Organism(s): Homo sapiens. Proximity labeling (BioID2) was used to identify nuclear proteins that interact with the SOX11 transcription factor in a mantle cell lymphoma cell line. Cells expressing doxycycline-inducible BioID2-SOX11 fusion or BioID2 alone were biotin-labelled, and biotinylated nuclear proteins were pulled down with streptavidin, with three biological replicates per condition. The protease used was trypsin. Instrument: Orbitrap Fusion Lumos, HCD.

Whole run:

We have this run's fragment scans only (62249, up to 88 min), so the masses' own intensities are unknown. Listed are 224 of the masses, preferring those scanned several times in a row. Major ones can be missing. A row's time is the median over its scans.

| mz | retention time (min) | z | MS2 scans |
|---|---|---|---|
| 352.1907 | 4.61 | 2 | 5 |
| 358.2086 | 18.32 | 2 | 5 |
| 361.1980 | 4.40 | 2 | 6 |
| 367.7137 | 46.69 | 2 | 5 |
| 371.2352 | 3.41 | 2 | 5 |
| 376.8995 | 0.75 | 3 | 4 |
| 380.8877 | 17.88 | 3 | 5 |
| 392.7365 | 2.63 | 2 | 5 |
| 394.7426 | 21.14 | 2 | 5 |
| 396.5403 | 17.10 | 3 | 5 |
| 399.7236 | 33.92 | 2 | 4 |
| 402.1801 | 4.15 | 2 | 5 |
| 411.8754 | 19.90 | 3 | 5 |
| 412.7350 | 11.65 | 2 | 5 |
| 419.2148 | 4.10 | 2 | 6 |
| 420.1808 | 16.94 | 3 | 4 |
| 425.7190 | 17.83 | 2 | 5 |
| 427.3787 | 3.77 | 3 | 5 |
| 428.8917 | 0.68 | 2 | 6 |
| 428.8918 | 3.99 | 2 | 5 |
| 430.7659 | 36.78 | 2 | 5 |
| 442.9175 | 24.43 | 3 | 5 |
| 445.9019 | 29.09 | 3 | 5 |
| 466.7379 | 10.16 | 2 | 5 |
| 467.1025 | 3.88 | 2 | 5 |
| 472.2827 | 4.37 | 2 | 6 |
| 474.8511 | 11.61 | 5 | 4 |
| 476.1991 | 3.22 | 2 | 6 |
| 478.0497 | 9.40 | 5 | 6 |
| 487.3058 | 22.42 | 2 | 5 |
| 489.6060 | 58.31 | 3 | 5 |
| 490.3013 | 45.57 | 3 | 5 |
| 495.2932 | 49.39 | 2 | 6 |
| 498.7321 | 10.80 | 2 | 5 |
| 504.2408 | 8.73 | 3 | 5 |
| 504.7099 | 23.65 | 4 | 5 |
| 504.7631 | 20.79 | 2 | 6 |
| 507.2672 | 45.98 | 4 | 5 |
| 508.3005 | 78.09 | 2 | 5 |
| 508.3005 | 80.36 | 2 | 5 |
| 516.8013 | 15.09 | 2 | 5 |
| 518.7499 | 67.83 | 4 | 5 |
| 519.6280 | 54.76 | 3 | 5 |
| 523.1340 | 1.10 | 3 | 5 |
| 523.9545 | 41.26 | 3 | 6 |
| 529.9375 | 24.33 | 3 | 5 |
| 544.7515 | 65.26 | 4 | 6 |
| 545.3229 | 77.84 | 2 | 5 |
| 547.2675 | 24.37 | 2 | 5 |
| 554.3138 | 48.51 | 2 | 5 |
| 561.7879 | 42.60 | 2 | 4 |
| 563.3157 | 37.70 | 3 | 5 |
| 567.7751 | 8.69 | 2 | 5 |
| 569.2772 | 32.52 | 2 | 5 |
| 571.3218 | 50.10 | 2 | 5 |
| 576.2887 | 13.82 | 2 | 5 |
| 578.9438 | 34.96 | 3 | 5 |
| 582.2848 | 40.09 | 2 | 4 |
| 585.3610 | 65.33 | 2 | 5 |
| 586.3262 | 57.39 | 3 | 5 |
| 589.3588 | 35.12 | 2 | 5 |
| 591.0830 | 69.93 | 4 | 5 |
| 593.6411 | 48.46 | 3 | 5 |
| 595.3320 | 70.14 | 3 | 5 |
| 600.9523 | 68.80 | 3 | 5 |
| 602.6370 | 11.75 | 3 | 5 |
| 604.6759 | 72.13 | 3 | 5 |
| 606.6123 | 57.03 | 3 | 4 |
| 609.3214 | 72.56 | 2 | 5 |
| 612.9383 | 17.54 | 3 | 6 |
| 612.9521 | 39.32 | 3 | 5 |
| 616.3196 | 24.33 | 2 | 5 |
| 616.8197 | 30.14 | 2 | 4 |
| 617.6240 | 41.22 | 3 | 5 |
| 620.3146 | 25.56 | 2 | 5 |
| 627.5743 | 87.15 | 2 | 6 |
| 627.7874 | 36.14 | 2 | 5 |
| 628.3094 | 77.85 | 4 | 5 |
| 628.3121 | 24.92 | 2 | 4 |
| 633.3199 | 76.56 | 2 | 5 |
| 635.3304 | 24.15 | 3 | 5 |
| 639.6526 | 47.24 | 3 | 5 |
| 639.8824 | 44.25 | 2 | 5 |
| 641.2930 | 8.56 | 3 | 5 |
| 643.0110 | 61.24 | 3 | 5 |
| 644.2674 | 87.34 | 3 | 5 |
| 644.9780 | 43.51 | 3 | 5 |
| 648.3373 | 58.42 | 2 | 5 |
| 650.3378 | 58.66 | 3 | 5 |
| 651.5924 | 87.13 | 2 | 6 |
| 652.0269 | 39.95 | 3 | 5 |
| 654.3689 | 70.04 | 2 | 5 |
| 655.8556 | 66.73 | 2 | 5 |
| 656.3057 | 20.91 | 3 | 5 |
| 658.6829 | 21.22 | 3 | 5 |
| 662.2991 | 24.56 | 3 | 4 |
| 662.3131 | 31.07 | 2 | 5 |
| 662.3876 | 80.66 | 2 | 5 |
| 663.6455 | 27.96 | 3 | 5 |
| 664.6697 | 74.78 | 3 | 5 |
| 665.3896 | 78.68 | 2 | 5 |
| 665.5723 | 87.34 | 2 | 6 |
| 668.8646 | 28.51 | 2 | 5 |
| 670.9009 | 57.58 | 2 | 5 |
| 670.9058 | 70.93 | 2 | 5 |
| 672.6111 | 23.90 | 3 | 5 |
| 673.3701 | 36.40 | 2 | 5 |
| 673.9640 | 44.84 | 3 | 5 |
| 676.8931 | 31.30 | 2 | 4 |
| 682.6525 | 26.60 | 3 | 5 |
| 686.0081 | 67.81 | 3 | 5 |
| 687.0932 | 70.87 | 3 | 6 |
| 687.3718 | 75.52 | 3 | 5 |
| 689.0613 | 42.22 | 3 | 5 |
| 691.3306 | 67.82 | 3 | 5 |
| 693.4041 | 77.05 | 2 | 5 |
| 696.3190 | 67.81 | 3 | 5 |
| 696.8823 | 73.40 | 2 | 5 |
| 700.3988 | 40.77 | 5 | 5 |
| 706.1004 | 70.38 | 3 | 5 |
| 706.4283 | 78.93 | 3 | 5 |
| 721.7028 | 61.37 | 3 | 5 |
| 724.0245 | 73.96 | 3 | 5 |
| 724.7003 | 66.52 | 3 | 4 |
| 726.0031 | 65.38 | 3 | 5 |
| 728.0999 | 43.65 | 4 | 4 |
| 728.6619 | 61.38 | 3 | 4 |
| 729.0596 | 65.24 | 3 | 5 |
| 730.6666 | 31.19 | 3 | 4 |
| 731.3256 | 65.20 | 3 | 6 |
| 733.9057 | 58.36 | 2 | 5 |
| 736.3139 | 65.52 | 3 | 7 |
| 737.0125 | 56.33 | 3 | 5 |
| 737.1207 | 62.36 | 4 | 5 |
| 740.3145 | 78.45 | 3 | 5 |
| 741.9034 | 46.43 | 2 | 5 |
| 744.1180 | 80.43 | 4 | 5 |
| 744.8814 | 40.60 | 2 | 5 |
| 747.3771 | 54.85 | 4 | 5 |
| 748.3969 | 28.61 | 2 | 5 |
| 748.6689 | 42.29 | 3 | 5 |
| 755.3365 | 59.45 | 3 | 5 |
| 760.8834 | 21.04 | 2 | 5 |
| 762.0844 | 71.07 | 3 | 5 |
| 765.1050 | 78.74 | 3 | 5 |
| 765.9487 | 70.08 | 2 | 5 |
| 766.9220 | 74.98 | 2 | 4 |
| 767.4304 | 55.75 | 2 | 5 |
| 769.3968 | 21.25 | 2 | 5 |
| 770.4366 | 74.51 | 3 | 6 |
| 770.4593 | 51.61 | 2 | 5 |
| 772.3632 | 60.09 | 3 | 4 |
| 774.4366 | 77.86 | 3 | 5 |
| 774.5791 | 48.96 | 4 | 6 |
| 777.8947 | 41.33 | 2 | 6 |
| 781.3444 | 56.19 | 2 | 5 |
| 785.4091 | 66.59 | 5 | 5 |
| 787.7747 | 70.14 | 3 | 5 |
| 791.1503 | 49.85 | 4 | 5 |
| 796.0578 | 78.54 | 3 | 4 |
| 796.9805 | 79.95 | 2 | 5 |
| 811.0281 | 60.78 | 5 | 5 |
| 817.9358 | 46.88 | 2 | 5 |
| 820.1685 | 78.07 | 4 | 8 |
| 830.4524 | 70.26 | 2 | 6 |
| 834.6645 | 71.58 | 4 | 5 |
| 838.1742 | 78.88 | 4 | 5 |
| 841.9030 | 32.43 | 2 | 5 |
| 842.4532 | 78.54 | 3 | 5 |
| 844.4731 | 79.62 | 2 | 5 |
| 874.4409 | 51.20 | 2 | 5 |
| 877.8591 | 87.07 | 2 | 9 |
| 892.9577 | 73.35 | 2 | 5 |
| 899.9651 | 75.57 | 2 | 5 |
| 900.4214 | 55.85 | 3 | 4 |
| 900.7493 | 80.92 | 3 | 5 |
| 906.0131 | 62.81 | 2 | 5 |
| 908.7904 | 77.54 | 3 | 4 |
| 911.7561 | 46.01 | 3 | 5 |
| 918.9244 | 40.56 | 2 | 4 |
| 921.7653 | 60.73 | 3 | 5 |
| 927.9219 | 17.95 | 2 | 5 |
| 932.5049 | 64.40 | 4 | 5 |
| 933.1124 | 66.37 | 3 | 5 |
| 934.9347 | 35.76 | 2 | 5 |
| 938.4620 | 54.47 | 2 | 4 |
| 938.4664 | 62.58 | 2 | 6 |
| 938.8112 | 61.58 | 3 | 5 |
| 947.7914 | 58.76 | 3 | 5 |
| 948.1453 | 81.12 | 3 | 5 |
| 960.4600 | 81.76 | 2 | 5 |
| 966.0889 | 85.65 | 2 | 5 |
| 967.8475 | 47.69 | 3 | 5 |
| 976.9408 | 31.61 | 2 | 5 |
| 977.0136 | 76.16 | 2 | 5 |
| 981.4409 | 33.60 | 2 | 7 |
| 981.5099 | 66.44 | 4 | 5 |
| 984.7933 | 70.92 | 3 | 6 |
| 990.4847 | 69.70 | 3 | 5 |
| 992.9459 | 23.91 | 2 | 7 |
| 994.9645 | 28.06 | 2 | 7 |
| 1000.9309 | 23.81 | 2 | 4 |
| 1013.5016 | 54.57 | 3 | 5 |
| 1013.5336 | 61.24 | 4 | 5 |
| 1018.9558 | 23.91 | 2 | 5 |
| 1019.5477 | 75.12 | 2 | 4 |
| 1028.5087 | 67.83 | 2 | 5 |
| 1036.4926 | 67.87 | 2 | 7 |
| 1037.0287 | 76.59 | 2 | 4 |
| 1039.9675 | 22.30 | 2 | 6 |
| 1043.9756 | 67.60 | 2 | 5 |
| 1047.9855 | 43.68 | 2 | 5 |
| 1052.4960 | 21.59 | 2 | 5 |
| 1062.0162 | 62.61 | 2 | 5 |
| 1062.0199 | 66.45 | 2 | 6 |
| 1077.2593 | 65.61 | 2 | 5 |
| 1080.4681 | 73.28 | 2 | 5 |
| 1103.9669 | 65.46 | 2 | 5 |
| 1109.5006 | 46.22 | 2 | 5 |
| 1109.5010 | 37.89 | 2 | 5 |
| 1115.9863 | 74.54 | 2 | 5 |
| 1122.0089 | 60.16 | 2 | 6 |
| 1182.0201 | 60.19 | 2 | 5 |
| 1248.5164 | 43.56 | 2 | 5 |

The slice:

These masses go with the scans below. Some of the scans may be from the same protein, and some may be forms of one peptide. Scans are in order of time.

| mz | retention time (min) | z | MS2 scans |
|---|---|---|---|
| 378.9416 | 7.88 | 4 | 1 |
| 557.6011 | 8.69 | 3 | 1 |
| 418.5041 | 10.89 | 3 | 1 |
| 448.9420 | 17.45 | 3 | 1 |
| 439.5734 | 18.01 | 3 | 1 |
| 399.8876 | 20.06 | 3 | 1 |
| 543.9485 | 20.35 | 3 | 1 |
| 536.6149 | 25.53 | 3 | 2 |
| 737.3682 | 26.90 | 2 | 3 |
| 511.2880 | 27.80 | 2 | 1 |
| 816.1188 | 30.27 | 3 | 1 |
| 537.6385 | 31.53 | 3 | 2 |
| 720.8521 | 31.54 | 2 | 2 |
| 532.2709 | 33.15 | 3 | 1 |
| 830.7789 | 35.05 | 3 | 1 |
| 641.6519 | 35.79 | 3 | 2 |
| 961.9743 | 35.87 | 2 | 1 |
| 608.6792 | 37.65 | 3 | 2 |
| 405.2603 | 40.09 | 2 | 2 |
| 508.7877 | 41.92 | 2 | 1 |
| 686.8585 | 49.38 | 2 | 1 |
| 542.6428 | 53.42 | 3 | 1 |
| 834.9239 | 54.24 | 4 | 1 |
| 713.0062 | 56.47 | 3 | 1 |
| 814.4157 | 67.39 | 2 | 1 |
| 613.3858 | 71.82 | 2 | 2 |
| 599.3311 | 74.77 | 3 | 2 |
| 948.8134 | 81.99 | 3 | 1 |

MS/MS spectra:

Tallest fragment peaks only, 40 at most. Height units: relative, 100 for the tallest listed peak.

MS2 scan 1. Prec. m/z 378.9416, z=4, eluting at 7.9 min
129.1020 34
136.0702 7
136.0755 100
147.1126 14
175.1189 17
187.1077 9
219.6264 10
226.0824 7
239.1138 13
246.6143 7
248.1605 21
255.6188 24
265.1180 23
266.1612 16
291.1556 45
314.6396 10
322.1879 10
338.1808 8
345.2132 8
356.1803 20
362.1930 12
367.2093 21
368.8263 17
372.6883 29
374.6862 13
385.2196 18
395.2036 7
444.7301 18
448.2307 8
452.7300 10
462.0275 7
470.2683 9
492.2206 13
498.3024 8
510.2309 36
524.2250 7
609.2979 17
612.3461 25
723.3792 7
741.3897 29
Possible peptides:
1. HKEDVYENLHTK [confident, 99%]
Annotation:
129.10,y1-H2O
136.08,immonium Y
147.11,y1
239.11,internal-HT
246.61,b4-H2O^2
248.16,y2
255.62,b4^2
266.16,b2
362.19,y6-H2O^2
367.21,a3
374.69,prec-NH3^4
385.22,y3
395.20,b3
452.73,y7^2
492.22,b4-H2O
498.30,y4
510.23,b4
609.30,b5
612.35,y5
723.38,y6-H2O
741.39,y6

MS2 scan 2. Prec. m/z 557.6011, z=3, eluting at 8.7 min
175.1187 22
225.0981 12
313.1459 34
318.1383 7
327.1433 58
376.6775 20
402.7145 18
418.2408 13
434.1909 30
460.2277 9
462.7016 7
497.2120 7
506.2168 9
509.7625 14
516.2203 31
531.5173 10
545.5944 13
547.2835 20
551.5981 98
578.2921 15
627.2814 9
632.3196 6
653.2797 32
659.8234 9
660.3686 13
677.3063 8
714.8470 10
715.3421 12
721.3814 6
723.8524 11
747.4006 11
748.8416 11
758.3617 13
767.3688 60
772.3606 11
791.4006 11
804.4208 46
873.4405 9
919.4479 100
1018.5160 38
Possible peptides:
1. HSQYHVDGSLEKDR [confident, 99%]
Annotation:
175.12,y1
225.10,b2
318.14,b5-H2O^2
327.14,b5^2
376.68,b6^2
402.71,y7^2
418.24,y3
434.19,b7^2
460.23,y8^2
462.70,b8^2
497.21,b9-H2O^2
506.22,b9^2
509.76,y9^2
516.22,b4
547.28,y4
551.60,prec-H2O^3
578.29,y10^2
627.28,b11^2
653.28,b5
659.82,y11^2
660.37,y5
714.85,y12-H2O^2
715.34,y12-NH3^2
723.85,y12^2
747.40,y6
748.84,b13^2
758.36,y13-H2O^2
767.37,y13^2
804.42,y7
919.45,y8
1018.52,y9

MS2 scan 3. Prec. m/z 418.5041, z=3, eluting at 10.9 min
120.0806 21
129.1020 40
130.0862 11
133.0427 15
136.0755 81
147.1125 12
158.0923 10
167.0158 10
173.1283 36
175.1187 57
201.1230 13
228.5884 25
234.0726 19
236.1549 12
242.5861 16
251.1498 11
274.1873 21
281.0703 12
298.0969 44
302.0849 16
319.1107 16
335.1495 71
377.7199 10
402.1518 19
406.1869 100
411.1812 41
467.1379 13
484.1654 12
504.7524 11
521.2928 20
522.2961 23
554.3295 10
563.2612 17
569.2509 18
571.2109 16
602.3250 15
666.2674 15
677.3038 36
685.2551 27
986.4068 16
Possible peptides:
1. C[+57.0215]HLC[+57.0215]NYAC[+57.0215]R [confident, 99%]
Annotation:
133.04,a1
136.08,immonium Y
158.09,y1-NH3
175.12,y1
251.15,internal-HL
298.10,b2
335.15,y2
406.19,y3
411.18,b3
569.25,y4
571.21,b4
666.27,y5-NH3
685.26,b5

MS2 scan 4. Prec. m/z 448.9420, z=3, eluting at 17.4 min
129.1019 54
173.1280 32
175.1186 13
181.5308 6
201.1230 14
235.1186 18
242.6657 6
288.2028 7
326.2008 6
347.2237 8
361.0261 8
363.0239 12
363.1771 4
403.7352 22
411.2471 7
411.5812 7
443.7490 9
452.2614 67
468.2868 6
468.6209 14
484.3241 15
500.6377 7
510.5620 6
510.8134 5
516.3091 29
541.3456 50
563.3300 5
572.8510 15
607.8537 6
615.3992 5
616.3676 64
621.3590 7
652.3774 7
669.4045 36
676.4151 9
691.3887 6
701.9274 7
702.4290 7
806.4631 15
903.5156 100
Possible peptides:
1. LSLKPHQGPVLR [confident, 99%]
Annotation:
173.13,a2
175.12,y1
201.12,b2
235.12,internal-PH
242.67,y4^2
288.20,y2
363.18,internal-PHQ
403.74,y7^2
411.25,y11^3
411.58,y11^3 13C
443.75,y8-NH3^2
452.26,y8^2
484.32,y4
516.31,y9^2
541.35,y5
572.85,y10^2
607.85,y11-NH3^2
616.37,y11^2
652.38,y6-NH3
669.40,y6
676.42,b6
806.46,y7
903.52,y8

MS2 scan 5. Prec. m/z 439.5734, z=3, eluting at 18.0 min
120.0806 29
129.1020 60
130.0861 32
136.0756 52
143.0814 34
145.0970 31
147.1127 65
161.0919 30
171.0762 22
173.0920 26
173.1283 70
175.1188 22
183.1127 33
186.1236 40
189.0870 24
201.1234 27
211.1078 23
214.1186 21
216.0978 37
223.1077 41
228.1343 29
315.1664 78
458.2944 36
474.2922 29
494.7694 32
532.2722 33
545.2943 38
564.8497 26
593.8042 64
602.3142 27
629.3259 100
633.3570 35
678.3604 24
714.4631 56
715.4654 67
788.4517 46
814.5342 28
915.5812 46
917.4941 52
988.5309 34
Possible peptides:
1. LNTAEDAKDVIK [confident, 99%]
Annotation:
129.10,y1-H2O
130.09,y1-NH3
147.11,y1
211.11,b2-NH3
228.13,b2
315.17,internal-DAK
474.29,y4
494.77,y9^2
545.29,y10^2
593.80,y11-NH3^2
602.31,y11^2
788.45,y7
917.49,y8
988.53,y9

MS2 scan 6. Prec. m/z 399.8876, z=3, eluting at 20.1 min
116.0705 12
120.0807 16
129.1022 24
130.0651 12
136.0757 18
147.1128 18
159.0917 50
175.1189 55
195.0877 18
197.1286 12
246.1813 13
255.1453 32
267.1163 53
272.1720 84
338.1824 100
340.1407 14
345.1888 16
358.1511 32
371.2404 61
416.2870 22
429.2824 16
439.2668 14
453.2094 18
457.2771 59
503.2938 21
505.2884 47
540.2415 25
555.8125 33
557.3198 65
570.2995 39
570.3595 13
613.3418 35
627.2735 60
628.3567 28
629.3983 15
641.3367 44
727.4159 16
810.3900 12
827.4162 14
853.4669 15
Possible peptides:
1. STRPQAWVPR [confident, 99%]
Annotation:
159.09,immonium W
175.12,y1
197.13,internal-VP
255.15,y2-NH3
272.17,y2
345.19,b3
371.24,y3
505.29,y8^2
555.81,y9^2
557.32,y4
570.30,b5
613.34,a6
628.36,y5
641.34,b6
810.39,b7-NH3
827.42,b7
853.47,y7
Probable co-eluting peptide: KGTGLLSSDYR, 3+, precursor 399.55. Ions: y2 338.18, y3 453.21, b5 457.28, y4 540.24, b6 570.36, y5 627.27

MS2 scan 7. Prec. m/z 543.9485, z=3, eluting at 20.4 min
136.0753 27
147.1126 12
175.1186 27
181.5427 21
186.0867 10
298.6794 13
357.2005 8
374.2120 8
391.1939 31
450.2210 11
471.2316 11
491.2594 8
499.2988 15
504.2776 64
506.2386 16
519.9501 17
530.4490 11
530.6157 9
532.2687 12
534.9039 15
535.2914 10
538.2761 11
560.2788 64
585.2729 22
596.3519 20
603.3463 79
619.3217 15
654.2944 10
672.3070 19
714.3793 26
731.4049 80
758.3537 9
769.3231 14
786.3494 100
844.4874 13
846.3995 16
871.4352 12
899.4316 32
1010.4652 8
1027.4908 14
Possible peptides:
1. RANENSNIQVLSER [confident, 99%]
Annotation:
175.12,y1
186.09,internal-AN
357.20,y6-H2O^2
391.19,y3
450.22,b8^2
471.23,b4
504.28,y4
538.28,prec-NH3^3
585.27,b5
603.35,y5
654.29,b6-H2O
672.31,b6
714.38,y6-NH3
731.40,y6
758.35,a7
769.32,b7-NH3
786.35,b7
844.49,y7
871.44,a8
899.43,b8
1010.47,b9-NH3
1027.49,b9

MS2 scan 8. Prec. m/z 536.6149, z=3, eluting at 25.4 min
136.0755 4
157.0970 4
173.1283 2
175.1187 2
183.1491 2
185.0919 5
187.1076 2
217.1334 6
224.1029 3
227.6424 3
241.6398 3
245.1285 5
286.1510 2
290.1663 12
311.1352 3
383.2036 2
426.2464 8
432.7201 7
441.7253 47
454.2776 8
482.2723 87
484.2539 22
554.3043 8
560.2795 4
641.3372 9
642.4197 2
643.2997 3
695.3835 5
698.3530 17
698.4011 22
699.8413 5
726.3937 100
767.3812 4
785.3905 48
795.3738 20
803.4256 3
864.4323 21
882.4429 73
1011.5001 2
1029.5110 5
Possible peptides:
1. REPVPFPSGSAGPGPR [confident, 99%]
Annotation:
157.10,internal-PS-CO
175.12,y1
185.09,internal-PS
217.13,internal-PF-CO
241.64,b4^2
245.13,internal-PF
286.15,b2
290.17,b5^2
383.20,b3
426.25,y4
432.72,y10-H2O^2
441.73,y10^2
454.28,a4
482.27,b4
484.25,b9^2
554.30,y6
641.34,y7
698.35,y8
698.40,a6
726.39,b6
767.38,y9-H2O
785.39,y9
864.43,y10-H2O
882.44,y10
1011.50,y11-H2O
1029.51,y11

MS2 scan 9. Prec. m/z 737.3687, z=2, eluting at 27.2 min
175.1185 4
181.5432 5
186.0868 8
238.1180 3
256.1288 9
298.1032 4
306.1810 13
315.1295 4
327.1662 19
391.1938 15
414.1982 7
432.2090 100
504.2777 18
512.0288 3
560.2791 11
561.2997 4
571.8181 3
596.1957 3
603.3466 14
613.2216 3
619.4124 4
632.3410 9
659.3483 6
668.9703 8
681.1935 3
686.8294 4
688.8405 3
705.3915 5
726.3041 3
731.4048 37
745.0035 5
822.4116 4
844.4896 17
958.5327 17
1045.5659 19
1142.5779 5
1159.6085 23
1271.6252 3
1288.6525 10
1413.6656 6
Relative to scan 7, this peptide measures about 156.10 Da lighter. Recurring here: scan 7's y1, y3, y4, y5, y6 and y7. Shifted by that mass: that scan's b4 to 315.13 (b3 here).
Possible peptides:
1. ANENSNIQVLSER [confident, 99%]
Annotation:
175.12,y1
186.09,b2
298.10,b3-NH3
315.13,b3
391.19,y3
504.28,y4
603.35,y5
613.22,b6-NH3
726.30,b7-NH3
731.40,y6
844.49,y7
958.53,y8
1045.57,y9
1142.58,y10-NH3
1159.61,y10
1271.63,y11-NH3
1288.65,y11

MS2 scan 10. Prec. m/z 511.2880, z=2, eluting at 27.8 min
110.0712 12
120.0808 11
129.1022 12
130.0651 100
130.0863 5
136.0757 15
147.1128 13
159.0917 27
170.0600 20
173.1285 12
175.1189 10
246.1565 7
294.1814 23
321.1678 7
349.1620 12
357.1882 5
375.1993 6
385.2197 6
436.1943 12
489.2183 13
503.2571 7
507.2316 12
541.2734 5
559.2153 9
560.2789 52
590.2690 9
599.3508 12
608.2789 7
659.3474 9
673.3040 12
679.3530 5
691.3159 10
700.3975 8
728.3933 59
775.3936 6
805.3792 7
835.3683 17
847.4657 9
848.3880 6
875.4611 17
Possible peptides:
1. RLDTLEFK [confident, 99%]
Annotation:
120.08,immonium F
129.10,y1-H2O
130.09,y1-NH3
147.11,y1
294.18,y2
385.22,b3
599.35,b5
700.40,a6
728.39,b6
847.47,a7
875.46,b7

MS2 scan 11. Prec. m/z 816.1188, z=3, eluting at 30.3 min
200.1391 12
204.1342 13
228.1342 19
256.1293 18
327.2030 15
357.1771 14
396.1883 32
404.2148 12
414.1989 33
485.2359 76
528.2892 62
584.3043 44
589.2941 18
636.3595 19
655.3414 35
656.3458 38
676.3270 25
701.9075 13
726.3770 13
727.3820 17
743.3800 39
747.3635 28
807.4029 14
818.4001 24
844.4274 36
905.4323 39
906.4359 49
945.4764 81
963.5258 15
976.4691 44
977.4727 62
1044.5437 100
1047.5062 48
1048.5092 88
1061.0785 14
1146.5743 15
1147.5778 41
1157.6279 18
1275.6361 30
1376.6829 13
Possible peptides:
1. QVVPKPINPTSQIVTTSQPQQR [probable, 90%]
Annotation:
200.14,a2
228.13,b2
327.20,b3
414.20,internal-PTSQ
528.29,y4
636.36,b12-H2O^2
656.35,y5
701.91,b13^2
743.38,y6
844.43,y7
945.48,y8
1044.54,y9
1157.63,y10

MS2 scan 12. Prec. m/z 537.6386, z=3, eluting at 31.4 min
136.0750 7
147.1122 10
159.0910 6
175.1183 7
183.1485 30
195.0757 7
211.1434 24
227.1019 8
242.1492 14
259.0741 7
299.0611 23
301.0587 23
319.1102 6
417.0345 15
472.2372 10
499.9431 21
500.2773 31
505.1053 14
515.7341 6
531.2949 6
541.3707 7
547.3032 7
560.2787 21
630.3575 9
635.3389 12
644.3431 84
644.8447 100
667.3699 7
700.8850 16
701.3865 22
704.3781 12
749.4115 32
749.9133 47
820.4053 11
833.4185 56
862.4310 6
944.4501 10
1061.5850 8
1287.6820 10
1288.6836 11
Possible peptides:
1. IPLPELKDSDKLDK [probable, 90%]
Annotation:
147.11,y1
183.15,a2
211.14,b2
472.24,internal-DKLD
499.94,y13^3
500.28,y13^3 13C
531.29,y9^2
635.34,y11-H2O^2
644.34,y11^2
644.84,y11^2 13C
700.89,y12^2
701.39,y12^2 13C
749.41,y13^2
749.91,y13^2 13C
820.41,y7
1061.59,y9
1287.68,y11
1288.68,y11 13C

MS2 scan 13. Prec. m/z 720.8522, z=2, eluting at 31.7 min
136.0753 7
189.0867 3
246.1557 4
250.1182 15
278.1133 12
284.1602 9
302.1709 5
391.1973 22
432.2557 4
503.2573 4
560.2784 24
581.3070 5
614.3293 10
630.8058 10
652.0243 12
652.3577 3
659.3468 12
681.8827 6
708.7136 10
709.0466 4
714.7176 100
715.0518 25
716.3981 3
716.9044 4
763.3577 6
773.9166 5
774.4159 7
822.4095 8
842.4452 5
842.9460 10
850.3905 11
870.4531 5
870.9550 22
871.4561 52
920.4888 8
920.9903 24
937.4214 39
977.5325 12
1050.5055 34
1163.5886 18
Possible peptides:
1. NYLLSSSEDGTVR [confident, 99%]
Annotation:
136.08,immonium Y
250.12,a2
278.11,b2
391.20,b3
432.26,y4
763.36,y7
850.39,y8
937.42,y9
1050.51,y10
1163.59,y11

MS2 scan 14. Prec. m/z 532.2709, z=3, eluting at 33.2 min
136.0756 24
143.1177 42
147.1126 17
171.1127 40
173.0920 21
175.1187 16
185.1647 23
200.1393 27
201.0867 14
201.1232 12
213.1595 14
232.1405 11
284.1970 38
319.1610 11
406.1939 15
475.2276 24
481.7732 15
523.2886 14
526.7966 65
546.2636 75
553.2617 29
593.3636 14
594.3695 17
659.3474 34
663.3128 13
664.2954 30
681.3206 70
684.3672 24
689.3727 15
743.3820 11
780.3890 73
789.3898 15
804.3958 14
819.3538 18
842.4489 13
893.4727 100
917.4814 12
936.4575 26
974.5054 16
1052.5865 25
Possible peptides:
1. LKNNGDFFIANEGR [probable, 90%]
Annotation:
175.12,y1
232.14,y2
475.23,y4
546.26,y5
659.35,y6
789.39,b7
936.46,b8

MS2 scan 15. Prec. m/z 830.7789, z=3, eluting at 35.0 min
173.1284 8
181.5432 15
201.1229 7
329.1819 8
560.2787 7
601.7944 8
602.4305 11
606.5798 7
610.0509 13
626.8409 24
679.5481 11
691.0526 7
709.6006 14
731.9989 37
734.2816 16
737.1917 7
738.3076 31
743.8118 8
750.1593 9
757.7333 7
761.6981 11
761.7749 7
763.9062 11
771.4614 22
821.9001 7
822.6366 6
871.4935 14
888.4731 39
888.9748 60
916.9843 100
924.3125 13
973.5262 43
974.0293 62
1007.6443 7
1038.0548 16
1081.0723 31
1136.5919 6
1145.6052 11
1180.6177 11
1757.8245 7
Possible peptides:
1. TVQSQIGPPLTDSRPLGSPPNATR at M+1 [probable, 90%]
Annotation:
173.13,a2
201.12,b2
329.18,b3
626.84,y12^2
888.47,y17^2
888.97,y17^2 13C
916.98,y18^2
973.53,y19^2
974.03,y19^2 13C
1081.07,y21^2
1136.59,y22-NH3^2

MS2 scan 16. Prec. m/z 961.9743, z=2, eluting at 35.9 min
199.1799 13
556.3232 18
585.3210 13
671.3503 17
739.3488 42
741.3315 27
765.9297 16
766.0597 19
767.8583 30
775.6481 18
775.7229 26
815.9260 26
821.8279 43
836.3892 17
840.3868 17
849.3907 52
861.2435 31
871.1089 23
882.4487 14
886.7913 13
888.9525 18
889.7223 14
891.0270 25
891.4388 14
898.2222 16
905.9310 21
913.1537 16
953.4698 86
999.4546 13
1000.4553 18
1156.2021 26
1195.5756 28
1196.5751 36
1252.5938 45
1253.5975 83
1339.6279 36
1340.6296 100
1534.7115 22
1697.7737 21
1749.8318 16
Possible peptides:
1. ILYGHSGPVYGASFSPDR [probable, 90%]
Annotation:
199.18,a2
671.35,b6
836.39,y8
999.45,y9
1195.58,y11
1196.58,y11 13C
1252.59,y12
1339.63,y13

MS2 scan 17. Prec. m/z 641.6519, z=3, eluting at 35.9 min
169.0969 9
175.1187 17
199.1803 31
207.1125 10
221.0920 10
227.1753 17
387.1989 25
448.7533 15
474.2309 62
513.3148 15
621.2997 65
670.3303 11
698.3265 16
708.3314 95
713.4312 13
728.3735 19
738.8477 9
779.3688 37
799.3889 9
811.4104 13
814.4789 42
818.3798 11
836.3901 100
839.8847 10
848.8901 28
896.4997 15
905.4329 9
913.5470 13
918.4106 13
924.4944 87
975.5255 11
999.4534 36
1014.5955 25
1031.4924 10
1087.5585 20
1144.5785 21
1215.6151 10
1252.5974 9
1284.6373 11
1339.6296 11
Same neutral mass as scan 16, in a different charge state and at about the same time. The peaks in common include scan 16's y8, y9, y12 and y13.
Possible peptides:
1. ILYGHSGPVYGASFSPDR [confident, 99%]
Annotation:
175.12,y1
199.18,a2
221.09,internal-YG
227.18,b2
387.20,y3
474.23,y4
621.30,y5
708.33,y6
728.37,b7
738.85,y14^2
779.37,y7
818.38,y8-H2O
836.39,y8
839.88,y16-H2O^2
848.89,y16^2
896.50,a9
905.43,y17^2
924.49,b9
999.45,y9
1087.56,b10
1144.58,b11
1215.62,b12
1252.60,y12
1284.64,b13-H2O
1339.63,y13

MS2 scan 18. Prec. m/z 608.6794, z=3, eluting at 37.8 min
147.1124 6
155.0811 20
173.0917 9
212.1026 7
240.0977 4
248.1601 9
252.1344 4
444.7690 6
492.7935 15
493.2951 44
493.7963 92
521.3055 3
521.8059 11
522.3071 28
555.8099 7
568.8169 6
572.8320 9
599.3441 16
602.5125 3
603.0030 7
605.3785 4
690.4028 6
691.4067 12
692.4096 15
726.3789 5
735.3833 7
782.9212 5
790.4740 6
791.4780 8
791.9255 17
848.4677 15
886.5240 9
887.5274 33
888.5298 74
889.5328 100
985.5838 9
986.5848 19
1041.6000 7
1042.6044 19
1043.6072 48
Possible peptides:
1. KLLSSDRNPPIDDLIK [probable, 90%]
Annotation:
147.11,y1
603.00,prec-NH3^3
726.38,b13^2
735.38,y13^2
782.92,b14^2
791.93,y14^2
848.47,y15^2

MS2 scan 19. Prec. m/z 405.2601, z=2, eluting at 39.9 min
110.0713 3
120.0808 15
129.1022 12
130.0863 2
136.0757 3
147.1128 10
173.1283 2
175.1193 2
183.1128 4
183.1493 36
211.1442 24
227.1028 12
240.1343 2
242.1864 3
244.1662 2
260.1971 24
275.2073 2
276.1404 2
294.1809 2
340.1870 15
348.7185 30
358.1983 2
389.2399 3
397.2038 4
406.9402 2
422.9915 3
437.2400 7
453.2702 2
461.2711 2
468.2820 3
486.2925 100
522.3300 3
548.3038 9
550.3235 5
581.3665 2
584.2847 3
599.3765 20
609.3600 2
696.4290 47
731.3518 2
Compared with scan 12, the neutral mass is about 801.39 Da lighter. The peaks in common include scan 12's b2 and y1. Shifted by that mass, divided by the ion's charge: scan 12's y9 to 260.20 (y2 here), y11 to 486.29 (y4 here), y13^2 to 348.72 (y6^2 here).
Possible peptides:
1. IPLPELK [confident, 99%]
Annotation:
129.10,y1-H2O
130.09,y1-NH3
147.11,y1
183.15,a2
211.14,b2
227.10,internal-PE
242.19,y2-H2O
260.20,y2
340.19,internal-LPE
348.72,y6^2
389.24,y3
437.24,internal-PLPE
453.27,internal-LPEL
468.28,y4-H2O
486.29,y4
522.33,a5
550.32,b5
581.37,y5-H2O
599.38,y5
696.43,y6

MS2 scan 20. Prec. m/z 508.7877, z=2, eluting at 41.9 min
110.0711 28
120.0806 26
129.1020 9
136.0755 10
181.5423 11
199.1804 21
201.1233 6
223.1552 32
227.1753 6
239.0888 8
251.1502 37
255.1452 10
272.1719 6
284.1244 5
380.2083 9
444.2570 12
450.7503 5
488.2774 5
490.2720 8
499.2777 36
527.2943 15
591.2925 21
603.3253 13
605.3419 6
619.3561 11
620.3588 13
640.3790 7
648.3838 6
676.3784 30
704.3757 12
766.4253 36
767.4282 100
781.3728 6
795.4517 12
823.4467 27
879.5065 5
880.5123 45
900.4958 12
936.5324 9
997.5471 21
Possible peptides:
1. HLFFTVPR [confident, 99%]
Annotation:
110.07,immonium H
120.08,immonium F
223.16,a2
251.15,b2
255.15,y2-NH3
272.17,y2
380.21,b3-H2O
619.36,y5
766.43,y6
879.51,y7
Probable co-eluting peptide: RVVYSAFLM[+15.9949]ATPR, 3+, precursor 509.61. Ions: y4 444.26, y5 591.29, b5 605.34, b6 676.38, y6 704.38, b7 823.45, b8 936.53

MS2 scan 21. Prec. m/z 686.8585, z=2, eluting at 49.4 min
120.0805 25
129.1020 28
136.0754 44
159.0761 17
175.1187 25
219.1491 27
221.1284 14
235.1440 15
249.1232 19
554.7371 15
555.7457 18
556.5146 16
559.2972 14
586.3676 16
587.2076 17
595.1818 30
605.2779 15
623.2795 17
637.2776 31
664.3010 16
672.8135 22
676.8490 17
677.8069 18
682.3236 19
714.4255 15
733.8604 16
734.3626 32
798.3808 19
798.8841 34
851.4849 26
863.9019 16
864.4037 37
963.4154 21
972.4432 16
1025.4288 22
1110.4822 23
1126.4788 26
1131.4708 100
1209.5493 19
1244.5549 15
Possible peptides: unidentified

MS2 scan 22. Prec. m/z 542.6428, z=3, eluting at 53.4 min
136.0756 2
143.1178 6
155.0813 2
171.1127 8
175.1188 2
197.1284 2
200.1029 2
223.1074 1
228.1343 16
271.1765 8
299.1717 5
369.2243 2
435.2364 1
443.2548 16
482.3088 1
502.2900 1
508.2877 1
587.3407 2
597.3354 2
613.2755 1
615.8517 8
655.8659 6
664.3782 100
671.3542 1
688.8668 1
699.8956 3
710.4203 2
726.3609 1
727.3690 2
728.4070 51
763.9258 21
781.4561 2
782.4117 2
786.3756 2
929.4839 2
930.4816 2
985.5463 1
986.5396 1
Possible peptides:
1. VAGAPGGLGELLRPYR [confident, 99%]
Annotation:
136.08,immonium Y
143.12,a2
155.08,internal-PG
171.11,b2
175.12,y1
200.10,internal-AGA
228.13,b3
271.18,a4
299.17,b4
435.24,y3
502.29,y8^2
587.34,y10^2
615.85,y11^2
655.87,y12-NH3^2
664.38,y12^2
699.90,y13^2
728.41,y14^2
763.93,y15^2
986.54,y8-NH3

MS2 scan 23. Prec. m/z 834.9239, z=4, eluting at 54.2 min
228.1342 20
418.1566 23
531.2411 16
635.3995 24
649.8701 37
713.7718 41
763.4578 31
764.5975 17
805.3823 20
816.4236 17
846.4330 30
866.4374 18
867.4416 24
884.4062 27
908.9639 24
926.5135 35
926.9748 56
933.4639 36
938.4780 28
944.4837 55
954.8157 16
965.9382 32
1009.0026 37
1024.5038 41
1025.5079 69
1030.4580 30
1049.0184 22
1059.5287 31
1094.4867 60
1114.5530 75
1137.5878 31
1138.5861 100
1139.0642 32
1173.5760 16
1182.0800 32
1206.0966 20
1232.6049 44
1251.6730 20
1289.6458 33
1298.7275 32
Possible peptides:
1. FERPQ[+0.9840]YAEILLAHPDAPM[+15.9949]SQVYGAPHLLR [unlikely, 35%]
Annotation:
635.40,y5
763.46,y7
926.51,y8
926.97,b16^2
1049.02,b18^2
1206.10,b21^2

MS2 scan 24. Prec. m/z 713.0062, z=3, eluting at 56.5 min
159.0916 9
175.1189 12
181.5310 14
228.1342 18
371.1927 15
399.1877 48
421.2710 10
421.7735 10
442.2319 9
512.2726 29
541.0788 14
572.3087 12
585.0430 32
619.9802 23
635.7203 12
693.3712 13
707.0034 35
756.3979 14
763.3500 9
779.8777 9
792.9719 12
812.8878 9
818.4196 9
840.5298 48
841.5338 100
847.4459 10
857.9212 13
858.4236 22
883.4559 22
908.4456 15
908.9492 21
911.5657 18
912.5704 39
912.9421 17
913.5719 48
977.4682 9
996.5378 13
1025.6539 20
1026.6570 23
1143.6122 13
Possible peptides:
1. QEEDSYEIFIC[+71.0371]HANVIR [unlikely, 35%]
Annotation:
175.12,y1
442.23,y7^2
572.31,y9^2
693.37,y11^2
707.00,prec-H2O^3
818.42,y13^2
883.46,y7
996.54,y8
1143.61,y9

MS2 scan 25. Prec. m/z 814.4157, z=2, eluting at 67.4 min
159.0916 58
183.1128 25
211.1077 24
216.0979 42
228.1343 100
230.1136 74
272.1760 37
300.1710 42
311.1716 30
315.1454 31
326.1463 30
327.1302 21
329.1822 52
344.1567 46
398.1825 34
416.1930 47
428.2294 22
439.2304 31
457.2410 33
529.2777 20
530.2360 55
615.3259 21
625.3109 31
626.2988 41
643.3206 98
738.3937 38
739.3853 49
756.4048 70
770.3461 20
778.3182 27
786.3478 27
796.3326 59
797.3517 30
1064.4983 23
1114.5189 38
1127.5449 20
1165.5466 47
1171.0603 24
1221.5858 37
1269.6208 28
Possible peptides: none found

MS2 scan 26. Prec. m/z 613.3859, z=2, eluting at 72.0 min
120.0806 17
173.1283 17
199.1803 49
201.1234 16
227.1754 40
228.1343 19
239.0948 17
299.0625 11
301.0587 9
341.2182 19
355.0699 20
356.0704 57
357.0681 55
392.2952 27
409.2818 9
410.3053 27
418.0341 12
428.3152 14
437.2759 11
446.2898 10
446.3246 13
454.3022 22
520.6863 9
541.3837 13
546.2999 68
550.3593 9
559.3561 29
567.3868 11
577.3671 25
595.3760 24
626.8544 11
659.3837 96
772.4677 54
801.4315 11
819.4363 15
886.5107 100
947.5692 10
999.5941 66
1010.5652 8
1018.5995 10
Possible peptides:
1. LLLNLISQVGR [confident, 99%]
Annotation:
173.13,internal-IS-CO
199.18,a2
201.12,internal-IS
227.18,b2
228.13,internal-LN
341.22,internal-LLN
437.28,b4-NH3
454.30,b4
546.30,y5
550.36,b5-NH3
567.39,b5
659.38,y6
772.47,y7
886.51,y8
999.59,y9

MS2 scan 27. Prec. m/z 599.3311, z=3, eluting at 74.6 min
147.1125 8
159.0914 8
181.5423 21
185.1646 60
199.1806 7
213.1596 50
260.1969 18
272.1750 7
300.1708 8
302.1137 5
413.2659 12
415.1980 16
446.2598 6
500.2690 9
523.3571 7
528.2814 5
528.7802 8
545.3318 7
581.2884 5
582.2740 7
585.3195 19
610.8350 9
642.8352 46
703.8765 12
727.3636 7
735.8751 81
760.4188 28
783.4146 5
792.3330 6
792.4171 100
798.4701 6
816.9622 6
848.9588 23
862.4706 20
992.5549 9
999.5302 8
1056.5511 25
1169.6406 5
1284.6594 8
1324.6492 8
Possible peptides:
1. VLLWDIGHGLM[+15.9949]VGELK [confident, 99%]
Annotation:
147.11,y1
159.09,immonium W
185.16,a2
213.16,b2
260.20,y2
272.18,internal-LW-CO
300.17,internal-LW
302.11,internal-WD
415.20,internal-LWD
446.26,y4
500.27,y9^2
528.28,internal-LLWD
528.78,y10^2
545.33,y5
585.32,y11^2
610.84,y12-CH4SO^2
642.84,y12^2
703.88,y13-CH4SO^2
727.36,y13-NH3^2
735.88,y13^2
760.42,y14-CH4SO^2
783.41,y14-H2O^2
792.42,y14^2
798.47,y8-CH4SO
816.96,y15-CH4SO^2
848.96,y15^2
862.47,y8
992.55,y10-CH4SO
999.53,y9
1056.55,y10
1169.64,y11
1284.66,y12

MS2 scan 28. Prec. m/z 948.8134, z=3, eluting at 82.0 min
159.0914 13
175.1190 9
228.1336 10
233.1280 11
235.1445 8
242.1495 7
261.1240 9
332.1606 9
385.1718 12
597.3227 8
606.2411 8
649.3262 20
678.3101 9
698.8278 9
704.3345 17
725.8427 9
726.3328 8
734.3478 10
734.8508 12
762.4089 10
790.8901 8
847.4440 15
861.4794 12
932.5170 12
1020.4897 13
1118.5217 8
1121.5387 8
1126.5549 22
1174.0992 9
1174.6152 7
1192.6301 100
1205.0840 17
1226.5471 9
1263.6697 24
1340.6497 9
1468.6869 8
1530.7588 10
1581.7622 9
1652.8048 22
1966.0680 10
Possible peptides: unidentified

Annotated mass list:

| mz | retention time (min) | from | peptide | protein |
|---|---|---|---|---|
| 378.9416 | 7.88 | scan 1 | HKEDVYENLHTK | PTPN6 |
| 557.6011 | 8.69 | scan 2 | HSQYHVDGSLEKDR | PGAM5 |
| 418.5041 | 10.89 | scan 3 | C[+57.0215]HLC[+57.0215]NYAC[+57.0215]R | IKZF1 |
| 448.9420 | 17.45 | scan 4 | LSLKPHQGPVLR | PHF12 |
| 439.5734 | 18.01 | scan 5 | LNTAEDAKDVIK | RANGAP1 |
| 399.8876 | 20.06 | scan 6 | STRPQAWVPR | PHF14 |
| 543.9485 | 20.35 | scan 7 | RANENSNIQVLSER | FIP1L1 |
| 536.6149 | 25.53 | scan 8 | REPVPFPSGSAGPGPR | MBD2 |
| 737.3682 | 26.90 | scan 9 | ANENSNIQVLSER | FIP1L1 |
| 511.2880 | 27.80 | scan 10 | RLDTLEFK | RSBN1L |
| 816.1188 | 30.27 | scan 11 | QVVPKPINPTSQIVTTSQPQQR | LIN54 |
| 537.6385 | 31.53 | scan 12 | IPLPELKDSDKLDK | TAF5 |
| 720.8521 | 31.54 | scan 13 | NYLLSSSEDGTVR | TAF5 |
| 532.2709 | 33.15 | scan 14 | LKNNGDFFIANEGR | MCRS1 |
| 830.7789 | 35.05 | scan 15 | TVQSQIGPPLTDSRPLGSPPNATR at M+1 | PHF12 |
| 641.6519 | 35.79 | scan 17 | ILYGHSGPVYGASFSPDR | TAF5 |
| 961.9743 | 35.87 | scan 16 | ILYGHSGPVYGASFSPDR | TAF5 |
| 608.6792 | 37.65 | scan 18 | KLLSSDRNPPIDDLIK | KPNA4 (or a close relative) |
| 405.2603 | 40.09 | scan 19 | IPLPELK | TAF5 (or a close relative) |
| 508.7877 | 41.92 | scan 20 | HLFFTVPR | TRRAP |
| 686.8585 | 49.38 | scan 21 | no label | - |
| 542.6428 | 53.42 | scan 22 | VAGAPGGLGELLRPYR | HIC1 |
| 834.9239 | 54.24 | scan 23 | FERPQ[+0.9840]YAEILLAHPDAPM[+15.9949]SQVYGAPHLLR (only a guess) | MORF4L2, if the peptide is right |
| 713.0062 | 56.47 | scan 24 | QEEDSYEIFIC[+71.0371]HANVIR (only a guess) | PGAM5, if the peptide is right |
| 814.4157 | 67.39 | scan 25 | no label | - |
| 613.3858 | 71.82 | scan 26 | LLLNLISQVGR | TRRAP |
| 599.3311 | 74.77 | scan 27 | VLLWDIGHGLM[+15.9949]VGELK | TAF5 |
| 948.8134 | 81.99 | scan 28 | no label | - |

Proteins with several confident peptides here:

- Scans 4 and 15: 2 peptides of PHD finger protein 12 (PHF12, Q96QT6). These scans cover residues 645-668 and 988-999 of its 1004 residues.
- Scans 7 and 9: 2 peptides of Pre-mRNA 3'-end-processing factor FIP1 (FIP1L1, Q6UN15). These scans cover residues 331-344 of its 594 residues.
- Scans 12, 13, 16, 17, 19 and 27: 5 peptides of Transcription initiation factor TFIID subunit 5 (TAF5, Q15542). These scans cover residues 427-440, 538-568 and 693-708 of its 800 residues. 1 of the peptides could also come from a close relative.
- Scans 20 and 26: 2 peptides of Transformation/transcription domain-associated protein (TRRAP, Q9Y4A5). These scans cover residues 3249-3259 and 3566-3573 of its 3859 residues.